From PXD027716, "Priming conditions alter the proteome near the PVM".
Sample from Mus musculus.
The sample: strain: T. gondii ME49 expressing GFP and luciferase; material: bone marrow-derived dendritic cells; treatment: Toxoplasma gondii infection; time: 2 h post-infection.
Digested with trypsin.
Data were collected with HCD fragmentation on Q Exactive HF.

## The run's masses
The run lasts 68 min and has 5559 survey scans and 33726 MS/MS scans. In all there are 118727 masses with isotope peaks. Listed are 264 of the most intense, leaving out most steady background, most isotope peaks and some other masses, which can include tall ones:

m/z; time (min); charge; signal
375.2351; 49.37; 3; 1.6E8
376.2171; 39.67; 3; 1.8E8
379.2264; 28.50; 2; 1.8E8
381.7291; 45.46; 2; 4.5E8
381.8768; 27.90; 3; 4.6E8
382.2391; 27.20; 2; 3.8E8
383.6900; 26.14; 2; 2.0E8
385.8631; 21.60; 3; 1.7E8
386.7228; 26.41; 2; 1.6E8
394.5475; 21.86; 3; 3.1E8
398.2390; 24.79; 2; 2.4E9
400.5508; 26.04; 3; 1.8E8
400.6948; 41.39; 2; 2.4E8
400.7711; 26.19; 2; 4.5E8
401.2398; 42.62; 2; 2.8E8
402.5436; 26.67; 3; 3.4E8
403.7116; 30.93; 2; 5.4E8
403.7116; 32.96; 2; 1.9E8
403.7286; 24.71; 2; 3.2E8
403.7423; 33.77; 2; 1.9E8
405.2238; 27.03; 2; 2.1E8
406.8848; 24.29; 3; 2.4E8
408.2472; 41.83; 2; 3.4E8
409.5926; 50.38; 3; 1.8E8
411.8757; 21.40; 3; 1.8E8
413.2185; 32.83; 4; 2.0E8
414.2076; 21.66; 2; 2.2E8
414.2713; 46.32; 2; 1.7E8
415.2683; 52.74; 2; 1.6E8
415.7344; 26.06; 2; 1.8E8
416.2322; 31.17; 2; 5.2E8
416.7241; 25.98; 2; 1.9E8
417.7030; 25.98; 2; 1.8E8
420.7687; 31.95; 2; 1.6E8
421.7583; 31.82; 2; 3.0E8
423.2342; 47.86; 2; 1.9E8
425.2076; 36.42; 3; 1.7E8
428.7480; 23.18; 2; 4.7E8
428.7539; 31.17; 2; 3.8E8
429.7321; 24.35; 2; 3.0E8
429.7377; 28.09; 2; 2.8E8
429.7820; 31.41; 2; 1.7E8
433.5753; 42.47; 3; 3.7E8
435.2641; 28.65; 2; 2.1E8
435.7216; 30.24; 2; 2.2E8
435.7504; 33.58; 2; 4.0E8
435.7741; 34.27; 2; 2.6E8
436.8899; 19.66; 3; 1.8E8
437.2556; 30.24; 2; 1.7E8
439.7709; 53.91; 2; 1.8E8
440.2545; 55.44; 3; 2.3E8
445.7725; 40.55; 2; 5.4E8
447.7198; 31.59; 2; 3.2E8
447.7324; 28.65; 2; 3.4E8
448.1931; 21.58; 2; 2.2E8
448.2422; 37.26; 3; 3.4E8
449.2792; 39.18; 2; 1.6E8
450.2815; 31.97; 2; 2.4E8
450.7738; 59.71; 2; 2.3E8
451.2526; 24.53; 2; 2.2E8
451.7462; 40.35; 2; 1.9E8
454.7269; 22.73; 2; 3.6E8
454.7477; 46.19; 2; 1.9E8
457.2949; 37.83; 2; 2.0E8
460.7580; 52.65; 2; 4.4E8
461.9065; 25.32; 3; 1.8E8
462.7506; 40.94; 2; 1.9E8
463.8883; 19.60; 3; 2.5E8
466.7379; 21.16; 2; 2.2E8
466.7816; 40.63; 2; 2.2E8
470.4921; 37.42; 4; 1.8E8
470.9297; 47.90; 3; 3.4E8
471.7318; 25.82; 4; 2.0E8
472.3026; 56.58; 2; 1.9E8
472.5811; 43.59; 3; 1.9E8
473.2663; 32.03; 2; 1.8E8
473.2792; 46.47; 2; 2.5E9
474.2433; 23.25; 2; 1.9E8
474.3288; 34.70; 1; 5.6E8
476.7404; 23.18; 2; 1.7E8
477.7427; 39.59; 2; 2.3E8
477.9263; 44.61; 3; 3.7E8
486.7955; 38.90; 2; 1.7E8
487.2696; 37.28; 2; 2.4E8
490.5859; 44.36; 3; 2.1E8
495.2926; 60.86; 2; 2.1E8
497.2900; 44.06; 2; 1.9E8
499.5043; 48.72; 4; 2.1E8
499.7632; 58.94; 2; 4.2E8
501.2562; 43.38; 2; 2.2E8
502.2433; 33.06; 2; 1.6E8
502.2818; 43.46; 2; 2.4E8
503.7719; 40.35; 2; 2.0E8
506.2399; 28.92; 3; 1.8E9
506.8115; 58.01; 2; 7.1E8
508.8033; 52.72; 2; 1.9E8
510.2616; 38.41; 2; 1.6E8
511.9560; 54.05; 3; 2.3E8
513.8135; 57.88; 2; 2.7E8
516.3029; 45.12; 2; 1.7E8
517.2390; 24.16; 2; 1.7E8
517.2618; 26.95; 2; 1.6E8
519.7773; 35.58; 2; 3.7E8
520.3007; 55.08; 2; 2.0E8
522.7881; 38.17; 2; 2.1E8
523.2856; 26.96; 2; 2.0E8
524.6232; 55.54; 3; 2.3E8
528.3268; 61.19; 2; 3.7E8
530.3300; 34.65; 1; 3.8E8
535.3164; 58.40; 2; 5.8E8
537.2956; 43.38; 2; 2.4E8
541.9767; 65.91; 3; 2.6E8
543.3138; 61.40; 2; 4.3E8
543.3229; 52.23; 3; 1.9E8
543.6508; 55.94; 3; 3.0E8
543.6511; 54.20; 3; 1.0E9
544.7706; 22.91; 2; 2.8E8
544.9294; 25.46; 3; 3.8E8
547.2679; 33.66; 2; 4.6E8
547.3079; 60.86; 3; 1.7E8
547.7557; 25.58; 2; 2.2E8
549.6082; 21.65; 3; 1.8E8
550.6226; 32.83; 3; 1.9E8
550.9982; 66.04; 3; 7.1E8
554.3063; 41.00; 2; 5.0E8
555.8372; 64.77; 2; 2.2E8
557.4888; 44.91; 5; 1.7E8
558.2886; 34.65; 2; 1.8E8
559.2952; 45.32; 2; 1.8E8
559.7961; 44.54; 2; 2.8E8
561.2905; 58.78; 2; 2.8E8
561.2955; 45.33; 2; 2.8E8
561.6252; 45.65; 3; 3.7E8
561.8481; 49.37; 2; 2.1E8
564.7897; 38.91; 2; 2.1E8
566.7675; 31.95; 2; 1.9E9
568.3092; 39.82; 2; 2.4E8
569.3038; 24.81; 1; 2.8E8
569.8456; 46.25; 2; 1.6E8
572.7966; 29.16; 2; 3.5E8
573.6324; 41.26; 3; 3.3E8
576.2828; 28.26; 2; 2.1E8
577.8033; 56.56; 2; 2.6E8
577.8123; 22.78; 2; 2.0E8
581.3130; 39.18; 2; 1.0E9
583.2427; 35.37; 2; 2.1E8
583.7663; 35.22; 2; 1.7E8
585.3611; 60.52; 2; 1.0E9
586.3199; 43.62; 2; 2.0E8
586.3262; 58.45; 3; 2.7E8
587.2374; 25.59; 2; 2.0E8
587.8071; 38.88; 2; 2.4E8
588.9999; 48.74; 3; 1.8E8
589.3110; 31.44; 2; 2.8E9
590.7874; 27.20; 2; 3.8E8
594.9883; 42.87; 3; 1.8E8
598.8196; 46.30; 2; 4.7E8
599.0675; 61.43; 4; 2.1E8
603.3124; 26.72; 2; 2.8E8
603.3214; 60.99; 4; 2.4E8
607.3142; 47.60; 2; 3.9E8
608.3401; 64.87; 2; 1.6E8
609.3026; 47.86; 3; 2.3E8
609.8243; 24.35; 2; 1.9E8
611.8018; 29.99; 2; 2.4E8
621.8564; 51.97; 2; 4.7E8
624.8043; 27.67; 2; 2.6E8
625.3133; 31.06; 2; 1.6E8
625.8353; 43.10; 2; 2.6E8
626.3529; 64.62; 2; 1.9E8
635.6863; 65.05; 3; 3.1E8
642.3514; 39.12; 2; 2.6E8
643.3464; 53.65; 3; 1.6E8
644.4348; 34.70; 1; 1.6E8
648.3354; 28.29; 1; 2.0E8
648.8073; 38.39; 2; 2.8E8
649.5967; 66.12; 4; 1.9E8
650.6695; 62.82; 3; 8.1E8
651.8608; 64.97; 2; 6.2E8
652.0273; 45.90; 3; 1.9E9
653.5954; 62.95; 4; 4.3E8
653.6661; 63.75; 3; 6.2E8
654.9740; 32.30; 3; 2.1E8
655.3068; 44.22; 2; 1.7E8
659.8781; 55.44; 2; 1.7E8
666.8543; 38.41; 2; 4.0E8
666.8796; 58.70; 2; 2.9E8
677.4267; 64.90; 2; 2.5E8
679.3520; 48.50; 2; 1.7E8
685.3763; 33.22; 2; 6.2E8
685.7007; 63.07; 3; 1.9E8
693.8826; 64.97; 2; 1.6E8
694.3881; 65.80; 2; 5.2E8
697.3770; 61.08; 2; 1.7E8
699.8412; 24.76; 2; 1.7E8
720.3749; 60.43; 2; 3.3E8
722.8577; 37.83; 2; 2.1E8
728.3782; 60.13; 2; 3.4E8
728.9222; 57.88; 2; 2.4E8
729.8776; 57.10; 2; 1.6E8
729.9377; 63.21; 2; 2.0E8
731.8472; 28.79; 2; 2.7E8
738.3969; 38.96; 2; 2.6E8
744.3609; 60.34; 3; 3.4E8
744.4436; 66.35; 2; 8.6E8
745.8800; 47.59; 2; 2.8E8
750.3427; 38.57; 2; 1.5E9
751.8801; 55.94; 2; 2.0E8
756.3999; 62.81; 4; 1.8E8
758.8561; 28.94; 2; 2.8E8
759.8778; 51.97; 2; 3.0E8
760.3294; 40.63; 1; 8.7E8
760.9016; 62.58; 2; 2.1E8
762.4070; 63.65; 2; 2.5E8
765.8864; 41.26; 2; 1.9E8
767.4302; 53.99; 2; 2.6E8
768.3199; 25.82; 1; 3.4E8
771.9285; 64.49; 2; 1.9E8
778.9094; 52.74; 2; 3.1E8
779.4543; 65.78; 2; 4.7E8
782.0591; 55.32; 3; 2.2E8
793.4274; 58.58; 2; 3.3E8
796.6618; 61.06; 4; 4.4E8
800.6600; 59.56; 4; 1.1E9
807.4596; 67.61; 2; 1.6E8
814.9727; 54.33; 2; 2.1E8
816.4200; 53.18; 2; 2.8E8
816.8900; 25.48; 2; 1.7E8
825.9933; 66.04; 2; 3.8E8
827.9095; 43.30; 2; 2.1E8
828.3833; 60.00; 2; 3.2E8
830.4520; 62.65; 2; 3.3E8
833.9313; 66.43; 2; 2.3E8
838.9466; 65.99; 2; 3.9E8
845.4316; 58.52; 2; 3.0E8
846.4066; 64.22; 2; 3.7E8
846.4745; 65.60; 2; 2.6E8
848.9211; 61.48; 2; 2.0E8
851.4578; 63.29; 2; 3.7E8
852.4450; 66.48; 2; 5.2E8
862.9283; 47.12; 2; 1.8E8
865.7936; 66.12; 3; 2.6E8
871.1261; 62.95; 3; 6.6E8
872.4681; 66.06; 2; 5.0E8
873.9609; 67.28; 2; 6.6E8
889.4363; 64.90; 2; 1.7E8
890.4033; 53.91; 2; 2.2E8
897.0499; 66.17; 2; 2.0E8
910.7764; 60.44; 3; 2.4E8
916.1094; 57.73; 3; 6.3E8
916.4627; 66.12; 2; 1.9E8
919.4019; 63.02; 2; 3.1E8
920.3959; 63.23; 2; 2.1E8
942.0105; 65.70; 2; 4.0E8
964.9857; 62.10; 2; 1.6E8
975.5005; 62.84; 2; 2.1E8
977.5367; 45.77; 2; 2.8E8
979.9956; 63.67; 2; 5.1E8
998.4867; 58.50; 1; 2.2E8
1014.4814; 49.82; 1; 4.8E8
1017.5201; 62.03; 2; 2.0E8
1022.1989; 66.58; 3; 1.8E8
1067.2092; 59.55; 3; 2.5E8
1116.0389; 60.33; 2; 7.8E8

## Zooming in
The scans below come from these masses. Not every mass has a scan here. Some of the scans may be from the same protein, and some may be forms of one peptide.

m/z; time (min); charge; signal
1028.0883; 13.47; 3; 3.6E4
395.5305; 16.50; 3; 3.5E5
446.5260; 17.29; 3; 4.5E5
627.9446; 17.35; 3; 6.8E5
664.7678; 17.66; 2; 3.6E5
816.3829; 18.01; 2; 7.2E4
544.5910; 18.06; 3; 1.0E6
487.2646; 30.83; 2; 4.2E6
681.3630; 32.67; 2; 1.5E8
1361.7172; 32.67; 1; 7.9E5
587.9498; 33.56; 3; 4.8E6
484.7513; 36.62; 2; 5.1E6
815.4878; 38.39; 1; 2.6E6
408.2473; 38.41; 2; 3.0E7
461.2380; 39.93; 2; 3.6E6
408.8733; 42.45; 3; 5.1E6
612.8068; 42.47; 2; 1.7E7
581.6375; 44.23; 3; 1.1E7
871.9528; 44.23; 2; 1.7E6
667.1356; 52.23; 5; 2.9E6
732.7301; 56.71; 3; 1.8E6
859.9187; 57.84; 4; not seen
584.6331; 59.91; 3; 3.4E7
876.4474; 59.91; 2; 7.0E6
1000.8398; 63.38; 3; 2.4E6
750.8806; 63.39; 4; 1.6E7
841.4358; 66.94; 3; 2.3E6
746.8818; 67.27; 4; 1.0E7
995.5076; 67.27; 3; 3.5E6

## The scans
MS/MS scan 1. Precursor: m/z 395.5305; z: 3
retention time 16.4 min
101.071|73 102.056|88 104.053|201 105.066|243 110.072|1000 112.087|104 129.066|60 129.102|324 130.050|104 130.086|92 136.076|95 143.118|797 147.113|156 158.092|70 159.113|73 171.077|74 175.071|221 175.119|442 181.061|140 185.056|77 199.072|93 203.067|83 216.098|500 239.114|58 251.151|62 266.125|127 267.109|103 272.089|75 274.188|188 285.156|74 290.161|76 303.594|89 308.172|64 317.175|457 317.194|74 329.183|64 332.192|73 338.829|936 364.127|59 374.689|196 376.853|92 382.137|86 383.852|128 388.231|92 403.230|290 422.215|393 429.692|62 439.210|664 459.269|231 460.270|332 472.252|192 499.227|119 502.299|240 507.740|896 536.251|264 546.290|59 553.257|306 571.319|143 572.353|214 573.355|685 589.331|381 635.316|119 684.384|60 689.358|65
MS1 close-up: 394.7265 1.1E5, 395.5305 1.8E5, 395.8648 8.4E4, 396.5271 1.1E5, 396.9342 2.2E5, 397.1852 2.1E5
Match: unassigned

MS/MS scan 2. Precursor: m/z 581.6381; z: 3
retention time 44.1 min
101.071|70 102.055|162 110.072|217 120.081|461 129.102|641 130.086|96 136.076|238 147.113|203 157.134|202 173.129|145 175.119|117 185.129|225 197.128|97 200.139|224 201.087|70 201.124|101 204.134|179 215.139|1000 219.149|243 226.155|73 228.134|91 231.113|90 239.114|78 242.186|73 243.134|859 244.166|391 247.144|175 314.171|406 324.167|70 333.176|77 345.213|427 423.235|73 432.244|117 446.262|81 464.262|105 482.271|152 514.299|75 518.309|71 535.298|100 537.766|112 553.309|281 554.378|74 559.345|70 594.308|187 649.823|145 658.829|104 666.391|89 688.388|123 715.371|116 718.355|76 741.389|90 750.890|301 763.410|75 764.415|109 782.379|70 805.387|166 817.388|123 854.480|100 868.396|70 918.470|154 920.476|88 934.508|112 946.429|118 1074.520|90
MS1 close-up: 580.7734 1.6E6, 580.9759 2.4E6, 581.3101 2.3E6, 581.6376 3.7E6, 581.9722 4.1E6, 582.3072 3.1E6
Match: LEALELKEC(triox)LAHTPK
Estimated confidence: good, 90%
Protein: Glutathione S-transferase omega-1 (Gsto1, O09131)
Explained peaks: immonium E = 102.055, immonium H = 110.072, y1-H2O = 129.102, y1-NH3 = 130.086, y1 = 147.113, internal AL-CO = 157.134, internal AL = 185.129, internal EA = 201.087, a2 = 215.139, y2-H2O = 226.155, internal HT = 239.114, internal LK = 242.186, b2 = 243.134, y2 = 244.166, b3 = 314.171, y3 = 345.213, internal LAHT = 423.235, y4-H2O = 464.262, y4 = 482.271, y5-H2O = 535.298, y9(2+) = 537.766, y5 = 553.309, y10(2+) = 594.308, y11-H2O(2+) = 649.823, y11(2+) = 658.829, y6 = 666.391, y12(2+) = 715.371, y13(2+) = 750.890, y7 = 817.388, y8 = 946.429, y9 = 1074.520

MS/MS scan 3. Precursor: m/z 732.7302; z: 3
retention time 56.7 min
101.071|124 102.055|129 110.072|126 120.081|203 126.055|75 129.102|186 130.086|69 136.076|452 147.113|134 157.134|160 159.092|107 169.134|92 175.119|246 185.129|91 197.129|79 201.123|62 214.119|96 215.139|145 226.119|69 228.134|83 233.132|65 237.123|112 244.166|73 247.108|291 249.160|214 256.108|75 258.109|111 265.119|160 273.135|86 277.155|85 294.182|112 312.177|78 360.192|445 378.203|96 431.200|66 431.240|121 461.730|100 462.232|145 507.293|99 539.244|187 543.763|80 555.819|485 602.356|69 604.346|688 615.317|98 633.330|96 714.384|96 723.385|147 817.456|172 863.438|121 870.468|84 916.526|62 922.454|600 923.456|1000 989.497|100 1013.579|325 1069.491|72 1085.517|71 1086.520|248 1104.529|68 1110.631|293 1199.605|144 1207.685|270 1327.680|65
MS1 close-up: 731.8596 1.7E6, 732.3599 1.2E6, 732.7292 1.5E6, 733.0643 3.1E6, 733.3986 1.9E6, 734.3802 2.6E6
Match: ALSM(ox)TLVQEPPPVSTVVHFK
Estimated confidence: firm, 99%
Protein: Tensin-3 (Tns3, Q5SSZ5)
Explained peaks: immonium Q = 101.071, immonium E = 102.055, immonium H = 110.072, immonium F = 120.081, y1-H2O = 129.102, y1-NH3 = 130.086, y1 = 147.113, a2 = 157.134, b2 = 185.129, a3 = 244.166, y2-NH3 = 277.155, y2 = 294.182, y3 = 431.240, y9(2+) = 507.293, y10(2+) = 555.819, y11(2+) = 604.346, b6-H2O = 615.317, b6 = 633.330, b7-H2O = 714.384, y7 = 817.456, y8 = 916.526, b9 = 989.497, y9 = 1013.579, y10 = 1110.631, y11 = 1207.685

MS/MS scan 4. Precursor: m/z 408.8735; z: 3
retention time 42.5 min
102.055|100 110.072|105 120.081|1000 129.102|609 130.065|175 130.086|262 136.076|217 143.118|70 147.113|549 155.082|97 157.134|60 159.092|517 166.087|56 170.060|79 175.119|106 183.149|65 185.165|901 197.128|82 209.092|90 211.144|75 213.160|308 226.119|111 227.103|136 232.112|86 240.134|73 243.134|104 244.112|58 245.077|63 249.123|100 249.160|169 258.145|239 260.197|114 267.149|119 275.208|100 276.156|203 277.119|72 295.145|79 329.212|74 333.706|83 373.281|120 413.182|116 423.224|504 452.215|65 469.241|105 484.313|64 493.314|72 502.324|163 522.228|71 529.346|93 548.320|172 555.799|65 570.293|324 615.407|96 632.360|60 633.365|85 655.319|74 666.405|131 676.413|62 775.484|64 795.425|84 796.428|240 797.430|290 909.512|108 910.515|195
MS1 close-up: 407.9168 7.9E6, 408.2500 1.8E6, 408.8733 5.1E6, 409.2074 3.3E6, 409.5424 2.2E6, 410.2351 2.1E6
Match: NKPEWFFEK
Estimated confidence: firm, 99%
Protein: Glutathione S-transferase omega-1 (Gsto1, O09131)
Explained peaks: immonium E = 102.055, immonium F = 120.081, y1-H2O = 129.102, y1-NH3 = 130.086, y1 = 147.113, immonium W = 159.092, b2-NH3 = 226.119, y2-H2O = 258.145, y2 = 276.156, internal PEW = 413.182, y3 = 423.224, b4-NH3 = 452.215, b4 = 469.241, y4 = 570.293, b5 = 655.319

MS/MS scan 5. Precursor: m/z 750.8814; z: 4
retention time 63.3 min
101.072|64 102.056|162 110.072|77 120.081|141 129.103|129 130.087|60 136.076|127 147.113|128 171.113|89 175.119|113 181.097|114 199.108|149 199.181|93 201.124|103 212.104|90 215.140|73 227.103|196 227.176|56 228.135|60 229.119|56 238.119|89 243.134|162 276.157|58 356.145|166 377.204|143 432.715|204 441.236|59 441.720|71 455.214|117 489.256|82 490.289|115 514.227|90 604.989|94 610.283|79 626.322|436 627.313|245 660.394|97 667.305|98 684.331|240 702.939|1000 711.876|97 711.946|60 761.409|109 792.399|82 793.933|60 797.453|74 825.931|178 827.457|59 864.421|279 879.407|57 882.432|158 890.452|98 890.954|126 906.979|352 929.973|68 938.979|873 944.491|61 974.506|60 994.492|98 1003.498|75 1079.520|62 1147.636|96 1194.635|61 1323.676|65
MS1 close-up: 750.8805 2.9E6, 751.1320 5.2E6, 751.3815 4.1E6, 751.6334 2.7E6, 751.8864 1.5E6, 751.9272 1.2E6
Match: NPSTNLGPTLEPEEVVEHLM(ox)HGILTEK
Estimated confidence: firm, 99%
Protein: Estradiol 17-beta-dehydrogenase 11 (Hsd17b11, Q9EQ06)
Explained peaks: immonium E = 102.056, immonium H = 110.072, y1-H2O = 129.103, y1-NH3 = 130.087, y1 = 147.113, internal LG = 171.113, internal PT-H2O = 181.097, internal PT = 199.108, internal IL-CO = 199.181, internal EV-CO = 201.124, b2 = 212.104, internal TL = 215.140, internal EP = 227.103, internal IL = 227.176, internal NL = 228.135, internal EV = 229.119, internal LE = 243.134, y2 = 276.157, internal EPE = 356.145, y3 = 377.204, internal PTLE = 441.236, internal PEEV = 455.214, y4 = 490.289, b5 = 514.227, b6-NH3 = 610.283, y16(3+) = 626.322, b6 = 627.313, y6 = 660.394, b7-NH3 = 667.305, b7 = 684.331, y12(2+) = 711.876, y13(2+) = 761.409, y14-CH4SO(2+) = 793.933, y7 = 797.453, y14(2+) = 825.931, b9-H2O = 864.421, b9 = 882.432, y15(2+) = 890.452, y15(2+) 13C = 890.954, y16-CH4SO(2+) = 906.979, y16-H2O(2+) = 929.973, y16(2+) = 938.979, y8 = 944.491, y17-H2O(2+) = 994.492, y17(2+) = 1003.498, y10 = 1194.635, y11 = 1323.676

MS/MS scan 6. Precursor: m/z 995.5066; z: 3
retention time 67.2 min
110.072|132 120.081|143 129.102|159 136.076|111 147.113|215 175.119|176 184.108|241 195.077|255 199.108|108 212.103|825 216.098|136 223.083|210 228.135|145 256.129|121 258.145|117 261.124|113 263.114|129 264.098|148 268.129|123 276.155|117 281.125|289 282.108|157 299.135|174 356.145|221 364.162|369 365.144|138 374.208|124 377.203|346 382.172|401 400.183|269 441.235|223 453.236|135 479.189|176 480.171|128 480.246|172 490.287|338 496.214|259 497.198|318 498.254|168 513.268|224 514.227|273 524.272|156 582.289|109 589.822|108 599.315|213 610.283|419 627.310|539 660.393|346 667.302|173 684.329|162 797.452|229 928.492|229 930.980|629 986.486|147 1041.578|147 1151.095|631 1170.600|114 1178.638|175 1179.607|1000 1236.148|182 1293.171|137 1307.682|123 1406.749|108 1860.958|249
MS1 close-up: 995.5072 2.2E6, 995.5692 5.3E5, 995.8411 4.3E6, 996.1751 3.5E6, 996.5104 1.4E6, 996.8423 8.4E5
Against scan 5, this peptide measures about 16.00 Da lighter. The peaks in common include that scan's b6, b7, y1, y2, y3, y4, y6 and y7. Shifted by that mass, divided by the ion's charge: that scan's y8 to 928.492, y10 to 1178.638, y11 to 1307.682, y16(2+) to 930.980.
Match: NPSTNLGPTLEPEEVVEHLMHGILTEK
Estimated confidence: firm, 99%
Protein: Estradiol 17-beta-dehydrogenase 11 (Hsd17b11, Q9EQ06)
Explained peaks: immonium H = 110.072, y1-H2O = 129.102, y1 = 147.113, a2 = 184.108, b2-NH3 = 195.077, internal PT = 199.108, b2 = 212.103, internal TN = 216.098, internal NL = 228.135, internal GPT = 256.129, y2-H2O = 258.145, y2 = 276.155, b3-H2O = 281.125, b3-NH3 = 282.108, b3 = 299.135, internal EPE = 356.145, y3 = 377.203, b4-H2O = 382.172, b4 = 400.183, internal PTLE = 441.235, y4 = 490.287, b5-H2O = 496.214, b5-NH3 = 497.198, internal PSTNL = 513.268, b5 = 514.227, y10(2+) = 589.822, a6 = 599.315, b6-NH3 = 610.283, b6 = 627.310, y6 = 660.393, b7-NH3 = 667.302, b7 = 684.329, y7 = 797.452, y8 = 928.492, y16(2+) = 930.980, y9 = 1041.578, y20(2+) = 1151.095, y21-H2O(2+) = 1170.600, y10 = 1178.638, y21(2+) = 1179.607, y22(2+) = 1236.148, y23(2+) = 1293.171, y11 = 1307.682, y12 = 1406.749, y16 = 1860.958

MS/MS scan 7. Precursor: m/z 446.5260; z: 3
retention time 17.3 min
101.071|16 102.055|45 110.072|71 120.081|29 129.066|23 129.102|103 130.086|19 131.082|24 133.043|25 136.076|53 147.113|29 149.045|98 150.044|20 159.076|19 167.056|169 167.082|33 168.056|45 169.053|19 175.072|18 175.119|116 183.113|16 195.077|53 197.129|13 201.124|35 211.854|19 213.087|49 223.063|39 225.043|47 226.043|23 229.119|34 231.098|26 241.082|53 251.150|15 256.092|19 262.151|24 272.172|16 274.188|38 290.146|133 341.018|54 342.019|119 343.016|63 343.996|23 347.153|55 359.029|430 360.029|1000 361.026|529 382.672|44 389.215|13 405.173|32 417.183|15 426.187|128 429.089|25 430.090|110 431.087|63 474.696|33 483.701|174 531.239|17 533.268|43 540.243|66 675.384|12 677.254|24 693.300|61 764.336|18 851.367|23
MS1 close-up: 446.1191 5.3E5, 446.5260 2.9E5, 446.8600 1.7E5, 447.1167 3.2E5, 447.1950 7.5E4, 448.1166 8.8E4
Match: EELDSAC(cam)KDDR
Estimated confidence: firm, 99%
Protein: Tensin-3 (Tns3, Q5SSZ5)
Explained peaks: a1 = 102.055, immonium C(cam) = 133.043, y1 = 175.119, a2 = 231.098, b2-H2O = 241.082, y2 = 290.146, y5(2+) = 347.153, y6(2+) = 382.672, y3 = 405.173, y7-H2O(2+) = 417.183, y7(2+) = 426.187, y8-H2O(2+) = 474.696, y8(2+) = 483.701, y9-H2O(2+) = 531.239, y4 = 533.268, y9(2+) = 540.243, y5 = 693.300, y6 = 764.336, y7 = 851.367

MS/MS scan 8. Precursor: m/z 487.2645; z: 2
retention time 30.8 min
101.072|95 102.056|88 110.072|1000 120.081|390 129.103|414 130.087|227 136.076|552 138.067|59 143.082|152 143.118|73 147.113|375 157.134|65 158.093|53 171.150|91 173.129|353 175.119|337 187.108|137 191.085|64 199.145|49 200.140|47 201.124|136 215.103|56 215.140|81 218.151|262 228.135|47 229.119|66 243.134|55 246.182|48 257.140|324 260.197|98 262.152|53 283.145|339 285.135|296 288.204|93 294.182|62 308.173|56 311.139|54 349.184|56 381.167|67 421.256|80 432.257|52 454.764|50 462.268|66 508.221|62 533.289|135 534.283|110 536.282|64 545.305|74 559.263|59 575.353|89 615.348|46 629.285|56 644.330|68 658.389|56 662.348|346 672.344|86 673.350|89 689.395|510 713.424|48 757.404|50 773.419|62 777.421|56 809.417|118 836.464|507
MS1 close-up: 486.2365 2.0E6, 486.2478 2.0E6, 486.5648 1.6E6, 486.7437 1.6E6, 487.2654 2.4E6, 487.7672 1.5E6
Match: HFNLLSSR
Estimated confidence: firm, 99%
Protein: Protein HTATIP2 (Htatip2, Q9Z2G9)
Explained peaks: immonium H = 110.072, immonium F = 120.081, y1-NH3 = 158.093, y1 = 175.119, a2 = 257.140, y2 = 262.152, b2 = 285.135, y3 = 349.184, b3-H2O = 381.167, y4 = 462.268, y5 = 575.353, y6 = 689.395, y7 = 836.464

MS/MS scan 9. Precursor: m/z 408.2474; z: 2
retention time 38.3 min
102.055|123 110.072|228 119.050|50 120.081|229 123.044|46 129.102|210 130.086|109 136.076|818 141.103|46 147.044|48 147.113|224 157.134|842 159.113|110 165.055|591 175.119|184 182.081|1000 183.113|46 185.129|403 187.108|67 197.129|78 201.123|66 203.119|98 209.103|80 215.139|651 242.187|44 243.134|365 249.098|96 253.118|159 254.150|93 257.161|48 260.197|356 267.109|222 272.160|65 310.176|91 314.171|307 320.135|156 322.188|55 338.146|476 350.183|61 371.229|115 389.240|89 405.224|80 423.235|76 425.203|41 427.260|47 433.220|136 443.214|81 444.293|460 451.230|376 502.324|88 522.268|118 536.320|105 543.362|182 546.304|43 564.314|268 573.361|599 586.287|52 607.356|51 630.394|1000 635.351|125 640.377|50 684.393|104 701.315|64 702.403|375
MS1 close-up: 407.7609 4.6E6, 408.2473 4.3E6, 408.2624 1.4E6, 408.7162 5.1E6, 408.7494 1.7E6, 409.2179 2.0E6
Against scan 2, the neutral mass is about 927.41 Da lighter. Recurring here: that scan's b2, b3 and y1.
Match: LEALELK
Estimated confidence: firm, 99%
Protein: Glutathione S-transferase omega-1 (Gsto1, O09131) (or a close relative)
Explained peaks: immonium E = 102.055, y1-H2O = 129.102, y1-NH3 = 130.086, y1 = 147.113, a2 = 215.139, y2-H2O = 242.187, b2 = 243.134, y2 = 260.197, b3 = 314.171, y3-H2O = 371.229, y3 = 389.240, b4 = 427.260, internal EALE = 443.214, y4 = 502.324, y5 = 573.361, y6-H2O = 684.393, y6 = 702.403

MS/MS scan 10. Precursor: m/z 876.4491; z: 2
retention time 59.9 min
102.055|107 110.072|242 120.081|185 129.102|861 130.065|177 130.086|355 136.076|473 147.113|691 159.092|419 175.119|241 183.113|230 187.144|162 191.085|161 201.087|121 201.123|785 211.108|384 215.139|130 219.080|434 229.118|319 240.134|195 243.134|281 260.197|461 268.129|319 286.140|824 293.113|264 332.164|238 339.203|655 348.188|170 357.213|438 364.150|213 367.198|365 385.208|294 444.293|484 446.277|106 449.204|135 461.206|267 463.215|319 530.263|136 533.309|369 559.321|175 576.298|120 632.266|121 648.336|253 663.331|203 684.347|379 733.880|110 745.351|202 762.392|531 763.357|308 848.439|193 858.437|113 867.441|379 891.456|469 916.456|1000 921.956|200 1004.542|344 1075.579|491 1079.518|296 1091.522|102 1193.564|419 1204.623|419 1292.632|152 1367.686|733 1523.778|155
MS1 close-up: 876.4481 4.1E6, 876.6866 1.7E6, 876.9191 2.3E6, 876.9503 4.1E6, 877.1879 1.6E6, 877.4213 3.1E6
Match: EVGVYEALKDDSWLK
Estimated confidence: firm, 99%
Protein: Malate dehydrogenase, cytoplasmic (Mdh1, P14152)
Explained peaks: a1 = 102.055, y1-H2O = 129.102, y1-NH3 = 130.086, immonium Y = 136.076, y1 = 147.113, immonium W = 159.092, internal EA = 201.087, a2 = 201.123, b2-H2O = 211.108, b2 = 229.118, y2 = 260.197, b3-H2O = 268.129, b3 = 286.140, internal YE = 293.113, a4 = 357.213, internal YEA = 364.150, b4-H2O = 367.198, b4 = 385.208, y3 = 446.277, internal GVYE = 449.204, b5-H2O = 530.263, y4 = 533.309, y5 = 648.336, y11(2+) = 684.347, y12(2+) = 733.880, y6-H2O = 745.351, y13(2+) = 762.392, y6 = 763.357, precursor-H2O(2+) = 867.441, y7 = 891.456, y8 = 1004.542, y9 = 1075.579, y10 = 1204.623, y11 = 1367.686, y13 = 1523.778

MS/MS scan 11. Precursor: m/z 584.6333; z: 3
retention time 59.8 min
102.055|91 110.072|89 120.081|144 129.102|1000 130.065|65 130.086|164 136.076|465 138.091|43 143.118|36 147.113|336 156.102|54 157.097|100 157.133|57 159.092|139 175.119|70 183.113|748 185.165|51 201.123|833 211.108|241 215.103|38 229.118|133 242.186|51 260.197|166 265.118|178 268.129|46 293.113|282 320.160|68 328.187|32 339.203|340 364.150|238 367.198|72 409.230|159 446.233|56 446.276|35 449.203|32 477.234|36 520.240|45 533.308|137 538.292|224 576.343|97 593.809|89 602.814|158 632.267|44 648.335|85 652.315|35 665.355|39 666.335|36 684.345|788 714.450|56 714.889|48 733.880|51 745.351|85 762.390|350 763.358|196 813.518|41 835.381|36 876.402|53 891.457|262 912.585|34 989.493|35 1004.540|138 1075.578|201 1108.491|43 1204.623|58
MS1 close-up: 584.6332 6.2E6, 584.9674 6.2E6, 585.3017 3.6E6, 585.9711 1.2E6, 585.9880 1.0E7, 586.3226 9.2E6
Same neutral mass as scan 10, at another charge and at about the same time. The peaks in common include that scan's y6, y7, y8, y9, y10, y11(2+), y12(2+) and y13(2+).
Match: EVGVYEALKDDSWLK
Estimated confidence: firm, 99%
Protein: Malate dehydrogenase, cytoplasmic (Mdh1, P14152)
Explained peaks: a1 = 102.055, y1-H2O = 129.102, y1-NH3 = 130.086, immonium Y = 136.076, y1 = 147.113, internal VG = 157.097, immonium W = 159.092, a2 = 201.123, b2-H2O = 211.108, b2 = 229.118, y2-H2O = 242.186, y2 = 260.197, internal YE-CO = 265.118, b3-H2O = 268.129, internal YE = 293.113, internal GVY = 320.160, internal YEA = 364.150, b4-H2O = 367.198, y7(2+) = 446.233, y3 = 446.276, internal GVYE = 449.203, internal YEAL = 477.234, y4 = 533.308, y9(2+) = 538.292, y10-H2O(2+) = 593.809, y10(2+) = 602.814, y5 = 648.335, y11(2+) = 684.345, y12(2+) = 733.880, y6-H2O = 745.351, y13(2+) = 762.390, y6 = 763.358, y7 = 891.457, y8 = 1004.540, y9 = 1075.578, y10 = 1204.623

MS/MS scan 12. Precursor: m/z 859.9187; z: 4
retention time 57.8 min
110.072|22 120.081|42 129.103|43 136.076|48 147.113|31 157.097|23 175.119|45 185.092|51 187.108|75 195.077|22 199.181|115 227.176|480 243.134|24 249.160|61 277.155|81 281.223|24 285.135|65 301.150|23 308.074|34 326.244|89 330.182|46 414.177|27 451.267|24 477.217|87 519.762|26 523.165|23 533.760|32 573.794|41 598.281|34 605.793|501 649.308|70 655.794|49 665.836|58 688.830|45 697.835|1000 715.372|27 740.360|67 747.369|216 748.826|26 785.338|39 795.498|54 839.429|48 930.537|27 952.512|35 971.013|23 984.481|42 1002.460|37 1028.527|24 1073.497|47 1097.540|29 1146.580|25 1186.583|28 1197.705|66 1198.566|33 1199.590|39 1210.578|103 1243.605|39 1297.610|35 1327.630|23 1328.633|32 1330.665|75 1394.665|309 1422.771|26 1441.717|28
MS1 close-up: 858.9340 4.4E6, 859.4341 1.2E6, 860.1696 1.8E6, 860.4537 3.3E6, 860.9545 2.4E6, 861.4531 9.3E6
Match: FHEFHSPALEDADFENKPM(ox)ILLVGQYSTGK
Estimated confidence: firm, 99%
Protein: EH domain-containing protein 4 (Ehd4, Q9EQP2)
Explained peaks: immonium H = 110.072, immonium F = 120.081, y1-H2O = 129.103, immonium Y = 136.076, y1 = 147.113, y2-NH3 = 187.108, b2 = 285.135, b3 = 414.177, b8(2+) = 477.217, b9(2+) = 533.760, b10(2+) = 598.281, b11(2+) = 655.794, y7 = 740.360, b13(2+) = 748.826, b6 = 785.338, y8 = 839.429, y9 = 952.512, y17(2+) = 971.013, y18(2+) = 1028.527, y13 = 1422.771
Probably co-isolated: LLVPSPEGM(ox)SEIYLR, 2+, precursor 860.45. Ions: y1 = 175.119, b2 = 227.176, b3 = 326.244, y3 = 451.267, y8 = 984.481, y10 = 1210.578, y11 = 1297.610, y12 = 1394.665

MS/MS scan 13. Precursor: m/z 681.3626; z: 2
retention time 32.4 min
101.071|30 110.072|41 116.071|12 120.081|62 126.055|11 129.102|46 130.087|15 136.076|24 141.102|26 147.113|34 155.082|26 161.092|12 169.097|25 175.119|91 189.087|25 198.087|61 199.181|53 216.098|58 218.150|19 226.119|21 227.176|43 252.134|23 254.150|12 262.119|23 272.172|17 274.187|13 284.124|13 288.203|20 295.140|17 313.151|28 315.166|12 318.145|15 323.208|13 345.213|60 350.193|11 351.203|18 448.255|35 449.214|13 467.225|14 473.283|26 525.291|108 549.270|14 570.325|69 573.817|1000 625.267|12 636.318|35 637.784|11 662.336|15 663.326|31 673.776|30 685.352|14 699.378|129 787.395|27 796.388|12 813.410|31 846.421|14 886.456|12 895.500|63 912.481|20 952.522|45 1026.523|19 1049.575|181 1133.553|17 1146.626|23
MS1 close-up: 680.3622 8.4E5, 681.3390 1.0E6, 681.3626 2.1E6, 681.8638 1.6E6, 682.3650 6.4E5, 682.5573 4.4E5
Match: GSAPPGPVPEGQIR
Estimated confidence: firm, 99%
Protein: Glutathione S-transferase omega-1 (Gsto1, O09131)
Explained peaks: immonium Q = 101.071, internal AP-CO = 141.102, internal PG = 155.082, internal AP = 169.097, y1 = 175.119, b3-H2O = 198.087, b3 = 216.098, internal PPG = 252.134, internal GPV = 254.150, internal PEG = 284.124, y2 = 288.203, b4-H2O = 295.140, b4 = 313.151, internal PGPV = 351.203, y8(2+) = 448.255, b6-H2O = 449.214, b6 = 467.225, y4 = 473.283, y10(2+) = 525.291, y11(2+) = 573.817, y6 = 699.378, y8 = 895.500, y9 = 952.522, y10 = 1049.575, y11 = 1146.626

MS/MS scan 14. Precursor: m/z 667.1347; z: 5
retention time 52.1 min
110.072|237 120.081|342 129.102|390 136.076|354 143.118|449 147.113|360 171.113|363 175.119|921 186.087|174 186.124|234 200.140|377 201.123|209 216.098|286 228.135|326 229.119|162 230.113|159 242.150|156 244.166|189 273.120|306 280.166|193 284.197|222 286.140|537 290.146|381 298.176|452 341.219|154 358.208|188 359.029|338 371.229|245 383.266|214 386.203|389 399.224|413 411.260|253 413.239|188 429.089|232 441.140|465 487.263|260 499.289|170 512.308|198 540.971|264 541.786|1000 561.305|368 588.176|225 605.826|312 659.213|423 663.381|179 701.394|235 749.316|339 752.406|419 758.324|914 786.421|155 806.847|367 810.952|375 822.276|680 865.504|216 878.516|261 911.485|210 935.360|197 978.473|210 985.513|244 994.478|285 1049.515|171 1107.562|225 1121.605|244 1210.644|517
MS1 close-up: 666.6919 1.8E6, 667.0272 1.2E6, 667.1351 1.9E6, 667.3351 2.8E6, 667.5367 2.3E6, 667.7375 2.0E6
Match: ENTATHHSHQAWDPVPSLLPATTGALISHDK
Estimated confidence: tentative, 60%
Protein: Huntingtin (Htt, P42859), if the peptide is right
Explained peaks: immonium H = 110.072, y1-H2O = 129.102, y1 = 147.113, a2 = 216.098, internal TGA = 230.113, internal GAL = 242.150, internal PSL-H2O = 280.166, internal PSL = 298.176, internal PSLL = 411.260, y16(3+) = 540.971, y12(2+) = 605.826, b13-H2O(2+) = 749.316, b13(2+) = 758.324, b14(2+) = 806.847, y16(2+) = 810.952, y12 = 1210.644

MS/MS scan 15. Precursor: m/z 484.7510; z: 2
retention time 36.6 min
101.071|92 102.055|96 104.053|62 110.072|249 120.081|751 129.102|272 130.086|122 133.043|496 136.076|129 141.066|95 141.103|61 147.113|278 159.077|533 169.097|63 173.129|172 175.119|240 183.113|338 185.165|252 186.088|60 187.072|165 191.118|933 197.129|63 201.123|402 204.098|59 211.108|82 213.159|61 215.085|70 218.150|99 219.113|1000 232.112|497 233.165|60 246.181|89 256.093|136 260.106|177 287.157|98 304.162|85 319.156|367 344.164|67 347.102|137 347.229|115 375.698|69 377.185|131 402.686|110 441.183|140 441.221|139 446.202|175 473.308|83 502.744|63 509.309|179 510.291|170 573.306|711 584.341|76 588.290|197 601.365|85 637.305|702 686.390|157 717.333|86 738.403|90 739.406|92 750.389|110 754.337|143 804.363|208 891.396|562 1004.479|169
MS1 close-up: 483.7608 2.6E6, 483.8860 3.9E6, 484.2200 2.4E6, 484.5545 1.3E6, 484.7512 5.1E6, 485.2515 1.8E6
Match: AFLPVM(ox)M(ox)K
Estimated confidence: firm, 99%
Protein: Estradiol 17-beta-dehydrogenase 11 (Hsd17b11, Q9EQ06)
Explained peaks: immonium M = 104.053, immonium F = 120.081, y1-H2O = 129.102, y1-NH3 = 130.086, y1 = 147.113, a2 = 191.118, b2 = 219.113, y5-CH4SO(2+) = 287.157, y5(2+) = 319.156, internal PVM(ox) = 344.164, y6(2+) = 375.698, y3-CH4SO = 377.185, y3 = 441.183, y5-CH4SO = 573.306, y5 = 637.305, y6-CH4SO = 686.390, y6 = 750.389
Probably co-isolated: DAC(cam)VISSEFHER, 3+, precursor 483.89. Ions: y1 = 175.119, b2 = 187.072, y2 = 304.162, b3 = 347.102, y3 = 441.221, y4 = 588.290, y5 = 717.333, y6 = 804.363, y7 = 891.396, y8 = 1004.479

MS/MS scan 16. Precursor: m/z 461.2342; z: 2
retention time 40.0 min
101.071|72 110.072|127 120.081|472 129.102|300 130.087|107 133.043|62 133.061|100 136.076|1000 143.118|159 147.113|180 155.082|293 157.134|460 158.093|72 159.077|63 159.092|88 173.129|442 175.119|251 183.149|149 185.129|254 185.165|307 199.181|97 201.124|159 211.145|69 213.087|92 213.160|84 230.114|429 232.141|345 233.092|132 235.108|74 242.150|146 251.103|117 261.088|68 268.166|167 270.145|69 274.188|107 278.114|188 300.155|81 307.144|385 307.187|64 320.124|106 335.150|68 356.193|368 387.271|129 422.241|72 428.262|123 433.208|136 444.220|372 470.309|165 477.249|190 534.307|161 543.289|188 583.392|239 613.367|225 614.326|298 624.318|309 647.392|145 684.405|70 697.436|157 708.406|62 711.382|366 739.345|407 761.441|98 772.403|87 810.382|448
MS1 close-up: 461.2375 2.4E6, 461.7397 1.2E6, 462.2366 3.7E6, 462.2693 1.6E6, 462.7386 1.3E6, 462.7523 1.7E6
Match: not identified

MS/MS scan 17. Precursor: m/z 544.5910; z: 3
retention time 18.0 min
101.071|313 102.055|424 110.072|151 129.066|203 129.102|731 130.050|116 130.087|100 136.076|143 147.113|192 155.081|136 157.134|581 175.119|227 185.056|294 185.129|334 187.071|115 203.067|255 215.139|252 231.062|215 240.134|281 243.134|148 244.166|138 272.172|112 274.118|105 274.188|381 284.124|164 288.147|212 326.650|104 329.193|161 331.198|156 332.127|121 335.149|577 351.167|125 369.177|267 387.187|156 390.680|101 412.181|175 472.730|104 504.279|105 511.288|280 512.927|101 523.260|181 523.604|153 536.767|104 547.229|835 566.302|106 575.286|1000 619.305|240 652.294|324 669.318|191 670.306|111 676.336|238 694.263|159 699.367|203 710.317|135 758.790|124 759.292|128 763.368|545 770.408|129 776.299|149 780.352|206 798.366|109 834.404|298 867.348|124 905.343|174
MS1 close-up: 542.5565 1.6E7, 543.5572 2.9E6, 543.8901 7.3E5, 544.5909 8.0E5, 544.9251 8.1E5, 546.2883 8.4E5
Match: EKEPGEQASTPM(ox)SPK
Estimated confidence: firm, 99%
Protein: Huntingtin (Htt, P42859)
Explained peaks: immonium Q = 101.071, a1 = 102.055, y1-H2O = 129.102, y1-NH3 = 130.087, y1 = 147.113, b2-H2O = 240.134, y2 = 244.166, internal EPG = 284.124, y5(2+) = 288.147, b6-H2O(2+) = 326.650, y3 = 331.198, internal PM(ox)S = 332.127, b3-H2O = 369.177, b3 = 387.187, b7-H2O(2+) = 390.680, internal PGEQ = 412.181, y9-H2O(2+) = 472.730, y5-CH4SO = 511.288, precursor-CH4SO(3+) = 523.260, y5 = 575.286, b6-H2O = 652.294, b6 = 670.306, y6 = 676.336, y7-CH4SO = 699.367, y7 = 763.368, y8-CH4SO = 770.408, b7-H2O = 780.352, b7 = 798.366, y8 = 834.404

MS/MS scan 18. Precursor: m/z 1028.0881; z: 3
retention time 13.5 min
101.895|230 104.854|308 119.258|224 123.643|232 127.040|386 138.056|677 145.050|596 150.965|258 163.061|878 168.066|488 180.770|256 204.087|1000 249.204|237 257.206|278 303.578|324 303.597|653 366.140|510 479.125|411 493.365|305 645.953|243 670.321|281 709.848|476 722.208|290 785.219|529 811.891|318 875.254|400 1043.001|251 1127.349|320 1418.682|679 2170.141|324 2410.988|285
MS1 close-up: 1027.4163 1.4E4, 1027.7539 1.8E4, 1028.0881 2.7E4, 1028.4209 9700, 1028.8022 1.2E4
Match: unidentified

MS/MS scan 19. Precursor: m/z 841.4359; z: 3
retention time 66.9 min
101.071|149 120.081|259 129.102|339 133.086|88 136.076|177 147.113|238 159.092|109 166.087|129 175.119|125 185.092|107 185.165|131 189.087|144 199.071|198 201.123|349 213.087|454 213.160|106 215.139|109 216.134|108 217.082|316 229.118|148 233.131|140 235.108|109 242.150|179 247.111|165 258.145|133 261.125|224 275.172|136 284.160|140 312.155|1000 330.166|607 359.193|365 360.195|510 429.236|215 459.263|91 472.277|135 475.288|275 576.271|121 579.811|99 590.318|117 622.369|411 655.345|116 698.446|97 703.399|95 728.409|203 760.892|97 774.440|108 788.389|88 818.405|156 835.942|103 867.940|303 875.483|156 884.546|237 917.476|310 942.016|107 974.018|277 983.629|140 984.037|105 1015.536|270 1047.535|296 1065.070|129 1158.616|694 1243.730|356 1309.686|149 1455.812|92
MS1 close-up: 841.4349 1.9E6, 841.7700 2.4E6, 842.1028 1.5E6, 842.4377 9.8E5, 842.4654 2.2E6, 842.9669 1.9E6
Match: DTLVM(ox)LVVDM(ox)SKPWTALDSLQK
Estimated confidence: firm, 99%
Protein: Cytoplasmic dynein 1 light intermediate chain 1 (Dync1li1, Q8R1Q8)
Explained peaks: immonium Q = 101.071, y1-H2O = 129.102, y1 = 147.113, immonium W = 159.092, internal LV-CO = 185.165, a2 = 189.087, b2-H2O = 199.071, internal SL = 201.123, internal LV = 213.160, internal TL = 215.139, internal SK = 216.134, b2 = 217.082, internal LD = 229.118, internal M(ox)L-CO = 233.131, internal LQ = 242.150, internal VM(ox) = 247.111, y2-NH3 = 258.145, internal M(ox)L = 261.125, y2 = 275.172, b3-H2O = 312.155, b3 = 330.166, internal LVM(ox) = 360.195, b4 = 429.236, internal VM(ox)LV = 459.263, y4 = 475.288, b5 = 576.271, y10(2+) = 579.811, y5 = 590.318, y6 = 703.399, y13(2+) = 760.892, y7 = 774.440, y14(2+) = 818.405, y15-CH4SO(2+) = 835.942, y15(2+) = 867.940, y8 = 875.483, y16(2+) = 917.476, y17-CH4SO(2+) = 942.016, y17(2+) = 974.018, y18-CH4SO(2+) = 1015.536, y18(2+) = 1047.535, y10 = 1158.616

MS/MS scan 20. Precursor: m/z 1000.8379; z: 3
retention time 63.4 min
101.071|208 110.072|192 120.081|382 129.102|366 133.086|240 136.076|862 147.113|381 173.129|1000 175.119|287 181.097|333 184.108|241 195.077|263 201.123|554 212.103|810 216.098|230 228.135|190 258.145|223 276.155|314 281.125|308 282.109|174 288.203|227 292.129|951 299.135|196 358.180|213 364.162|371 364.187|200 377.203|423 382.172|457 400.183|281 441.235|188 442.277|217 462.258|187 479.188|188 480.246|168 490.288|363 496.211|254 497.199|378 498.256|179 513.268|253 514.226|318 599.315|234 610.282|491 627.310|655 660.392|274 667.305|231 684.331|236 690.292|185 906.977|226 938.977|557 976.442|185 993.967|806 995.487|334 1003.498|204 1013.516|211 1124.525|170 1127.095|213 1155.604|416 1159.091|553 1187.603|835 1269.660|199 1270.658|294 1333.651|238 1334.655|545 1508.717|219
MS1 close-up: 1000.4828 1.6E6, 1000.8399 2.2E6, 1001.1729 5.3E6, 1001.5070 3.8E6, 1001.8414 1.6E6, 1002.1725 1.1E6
The same neutral mass as scan 5, in a different charge state and at about the same time. Shared peaks include scan 5's b7, y1, y2, y3, y4, y6, y16(2+) and y17(2+).
Match: NPSTNLGPTLEPEEVVEHLM(ox)HGILTEK
Estimated confidence: firm, 99%
Protein: Estradiol 17-beta-dehydrogenase 11 (Hsd17b11, Q9EQ06)
Explained peaks: immonium H = 110.072, y1-H2O = 129.102, y1 = 147.113, a2 = 184.108, b2-NH3 = 195.077, b2 = 212.103, internal TN = 216.098, internal NL = 228.135, y2-H2O = 258.145, y2 = 276.155, b3-H2O = 281.125, b3-NH3 = 282.109, b3 = 299.135, y3 = 377.203, b4-H2O = 382.172, b4 = 400.183, internal PTLE = 441.235, y4 = 490.288, b5-H2O = 496.211, b5-NH3 = 497.199, internal PSTNL = 513.268, b5 = 514.226, a6 = 599.315, b6-NH3 = 610.282, b6 = 627.310, y6 = 660.392, b7-NH3 = 667.305, b7 = 684.331, y16-CH4SO(2+) = 906.977, y16(2+) = 938.977, y17(2+) = 1003.498, y20-CH4SO(2+) = 1127.095, y21-CH4SO(2+) = 1155.604, y20(2+) = 1159.091, y21(2+) = 1187.603
Probably co-isolated: SIYQSSPLFGM(ox)YFSVEK, 2+, precursor 999.98. Ions: b2 = 201.123, b3 = 364.187, y4 = 462.258, y8 = 976.442, y11 = 1333.651

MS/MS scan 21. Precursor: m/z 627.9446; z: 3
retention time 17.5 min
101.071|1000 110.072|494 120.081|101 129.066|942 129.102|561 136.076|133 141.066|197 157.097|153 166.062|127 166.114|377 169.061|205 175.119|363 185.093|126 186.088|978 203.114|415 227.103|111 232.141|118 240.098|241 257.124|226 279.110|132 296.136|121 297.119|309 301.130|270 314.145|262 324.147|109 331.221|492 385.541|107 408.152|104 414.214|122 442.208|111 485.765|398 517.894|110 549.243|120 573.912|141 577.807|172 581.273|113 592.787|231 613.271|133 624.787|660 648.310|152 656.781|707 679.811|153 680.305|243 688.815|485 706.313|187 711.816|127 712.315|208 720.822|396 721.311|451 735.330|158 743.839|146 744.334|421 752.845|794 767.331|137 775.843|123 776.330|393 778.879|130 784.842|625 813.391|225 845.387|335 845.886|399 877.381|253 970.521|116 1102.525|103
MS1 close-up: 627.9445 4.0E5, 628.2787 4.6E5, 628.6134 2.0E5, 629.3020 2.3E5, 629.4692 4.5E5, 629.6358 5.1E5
Match: GAGQQQSQEM(ox)M(ox)EVDRR
Estimated confidence: firm, 99%
Protein: Protein phosphatase 1 regulatory subunit 7 (Ppp1r7, Q3UM45)
Explained peaks: a2 = 101.071, b2 = 129.066, y2(2+) = 166.114, y1 = 175.119, b3 = 186.088, internal QQ = 257.124, b4-H2O = 296.136, b4-NH3 = 297.119, b4 = 314.145, y2 = 331.221, b5 = 442.208, y8(2+) = 549.243, y9-CH4SO(2+) = 581.273, y9(2+) = 613.271, y10-CH4SO(2+) = 624.787, y10(2+) = 656.781, y11-CH4SO(2+) = 688.815, y11-H2O(2+) = 711.816, y11-NH3(2+) = 712.315, y11(2+) = 720.822, y12-CH4SO(2+) = 752.845, b8-H2O = 767.331, y12-H2O(2+) = 775.843, y12-NH3(2+) = 776.330, y12(2+) = 784.842, y14-CH4SO(2+) = 845.387, y14-CH4SO(2+) 13C = 845.886, y14(2+) = 877.381

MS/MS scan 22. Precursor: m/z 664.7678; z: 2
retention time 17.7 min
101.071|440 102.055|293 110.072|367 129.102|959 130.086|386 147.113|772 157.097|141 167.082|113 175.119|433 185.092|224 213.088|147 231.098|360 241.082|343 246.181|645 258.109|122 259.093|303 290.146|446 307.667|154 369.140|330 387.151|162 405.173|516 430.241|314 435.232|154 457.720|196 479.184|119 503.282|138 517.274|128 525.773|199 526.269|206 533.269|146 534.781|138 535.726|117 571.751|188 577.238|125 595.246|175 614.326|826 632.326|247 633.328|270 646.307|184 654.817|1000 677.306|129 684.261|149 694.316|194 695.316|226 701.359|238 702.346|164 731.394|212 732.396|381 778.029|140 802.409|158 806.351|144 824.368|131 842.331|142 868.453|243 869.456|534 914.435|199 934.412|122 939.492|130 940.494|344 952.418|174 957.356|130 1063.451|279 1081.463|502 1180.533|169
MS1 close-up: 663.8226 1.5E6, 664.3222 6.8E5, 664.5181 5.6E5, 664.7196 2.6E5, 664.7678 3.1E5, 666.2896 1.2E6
Compared with scan 7, the neutral mass is about 9.04 Da lighter. Shared peaks include scan 7's y1, y2, y3 and y4. Moved by the same mass, divided by the ion's charge: scan 7's y5 to 684.261, y7 to 842.331, y8(2+) to 479.184, y9(2+) to 535.726.
Match: EELDSAC(triox)KDDR
Estimated confidence: good, 90%
Protein: Tensin-3 (Tns3, Q5SSZ5)
Explained peaks: a1 = 102.055, y1 = 175.119, a2 = 231.098, b2-H2O = 241.082, b2 = 259.093, y2 = 290.146, y3 = 405.173, y8(2+) = 479.184, y4 = 533.269, y9(2+) = 535.726, y5 = 684.261, y7 = 842.331, y8 = 957.356

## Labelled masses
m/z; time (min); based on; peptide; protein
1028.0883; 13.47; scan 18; unlabelled; -
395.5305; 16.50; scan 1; unlabelled; -
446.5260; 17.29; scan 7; EELDSAC(cam)KDDR; Tns3
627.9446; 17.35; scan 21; GAGQQQSQEM(ox)M(ox)EVDRR; Ppp1r7
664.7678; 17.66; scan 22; EELDSAC(triox)KDDR; Tns3
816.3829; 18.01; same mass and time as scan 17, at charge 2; EKEPGEQASTPM(ox)SPK; Htt
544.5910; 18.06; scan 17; EKEPGEQASTPM(ox)SPK; Htt
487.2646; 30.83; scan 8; HFNLLSSR; Htatip2
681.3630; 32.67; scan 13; GSAPPGPVPEGQIR; Gsto1
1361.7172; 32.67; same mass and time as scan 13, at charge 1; GSAPPGPVPEGQIR; Gsto1
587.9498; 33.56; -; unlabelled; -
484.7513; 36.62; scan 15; AFLPVM(ox)M(ox)K; Hsd17b11
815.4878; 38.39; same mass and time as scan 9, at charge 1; LEALELK; Gsto1 (or a close relative)
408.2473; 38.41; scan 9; LEALELK; Gsto1 (or a close relative)
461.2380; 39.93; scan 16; unlabelled; -
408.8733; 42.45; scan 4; NKPEWFFEK; Gsto1
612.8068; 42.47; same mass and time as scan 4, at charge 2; NKPEWFFEK; Gsto1
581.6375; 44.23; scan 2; LEALELKEC(triox)LAHTPK; Gsto1
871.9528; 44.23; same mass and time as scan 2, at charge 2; LEALELKEC(triox)LAHTPK; Gsto1
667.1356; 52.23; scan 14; ENTATHHSHQAWDPVPSLLPATTGALISHDK (uncertain); Htt, if the peptide is right
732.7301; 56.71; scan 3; ALSM(ox)TLVQEPPPVSTVVHFK; Tns3
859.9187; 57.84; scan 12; FHEFHSPALEDADFENKPM(ox)ILLVGQYSTGK; Ehd4
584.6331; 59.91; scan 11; EVGVYEALKDDSWLK; Mdh1
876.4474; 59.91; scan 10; EVGVYEALKDDSWLK; Mdh1
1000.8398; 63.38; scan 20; NPSTNLGPTLEPEEVVEHLM(ox)HGILTEK; Hsd17b11
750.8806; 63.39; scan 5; NPSTNLGPTLEPEEVVEHLM(ox)HGILTEK; Hsd17b11
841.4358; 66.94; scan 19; DTLVM(ox)LVVDM(ox)SKPWTALDSLQK; Dync1li1
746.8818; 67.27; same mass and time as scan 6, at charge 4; NPSTNLGPTLEPEEVVEHLMHGILTEK; Hsd17b11
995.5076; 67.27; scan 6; NPSTNLGPTLEPEEVVEHLMHGILTEK; Hsd17b11

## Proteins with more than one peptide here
- Scans 2, 4, 9 and 13: 4 peptides of Glutathione S-transferase omega-1 (Gsto1, O09131). These scans cover residues 12-25, 58-66 and 183-197 of its 240 residues. 1 of the peptides could also come from a close relative.
- Scans 3, 7 and 22: 2 peptides of Tensin-3 (Tns3, Q5SSZ5). These scans cover residues 277-287 and 1328-1347 of its 1440 residues.
- Scans 5, 6, 15 and 20: 2 peptides of Estradiol 17-beta-dehydrogenase 11 (Hsd17b11, Q9EQ06). These scans cover residues 154-161 and 228-254 of its 298 residues.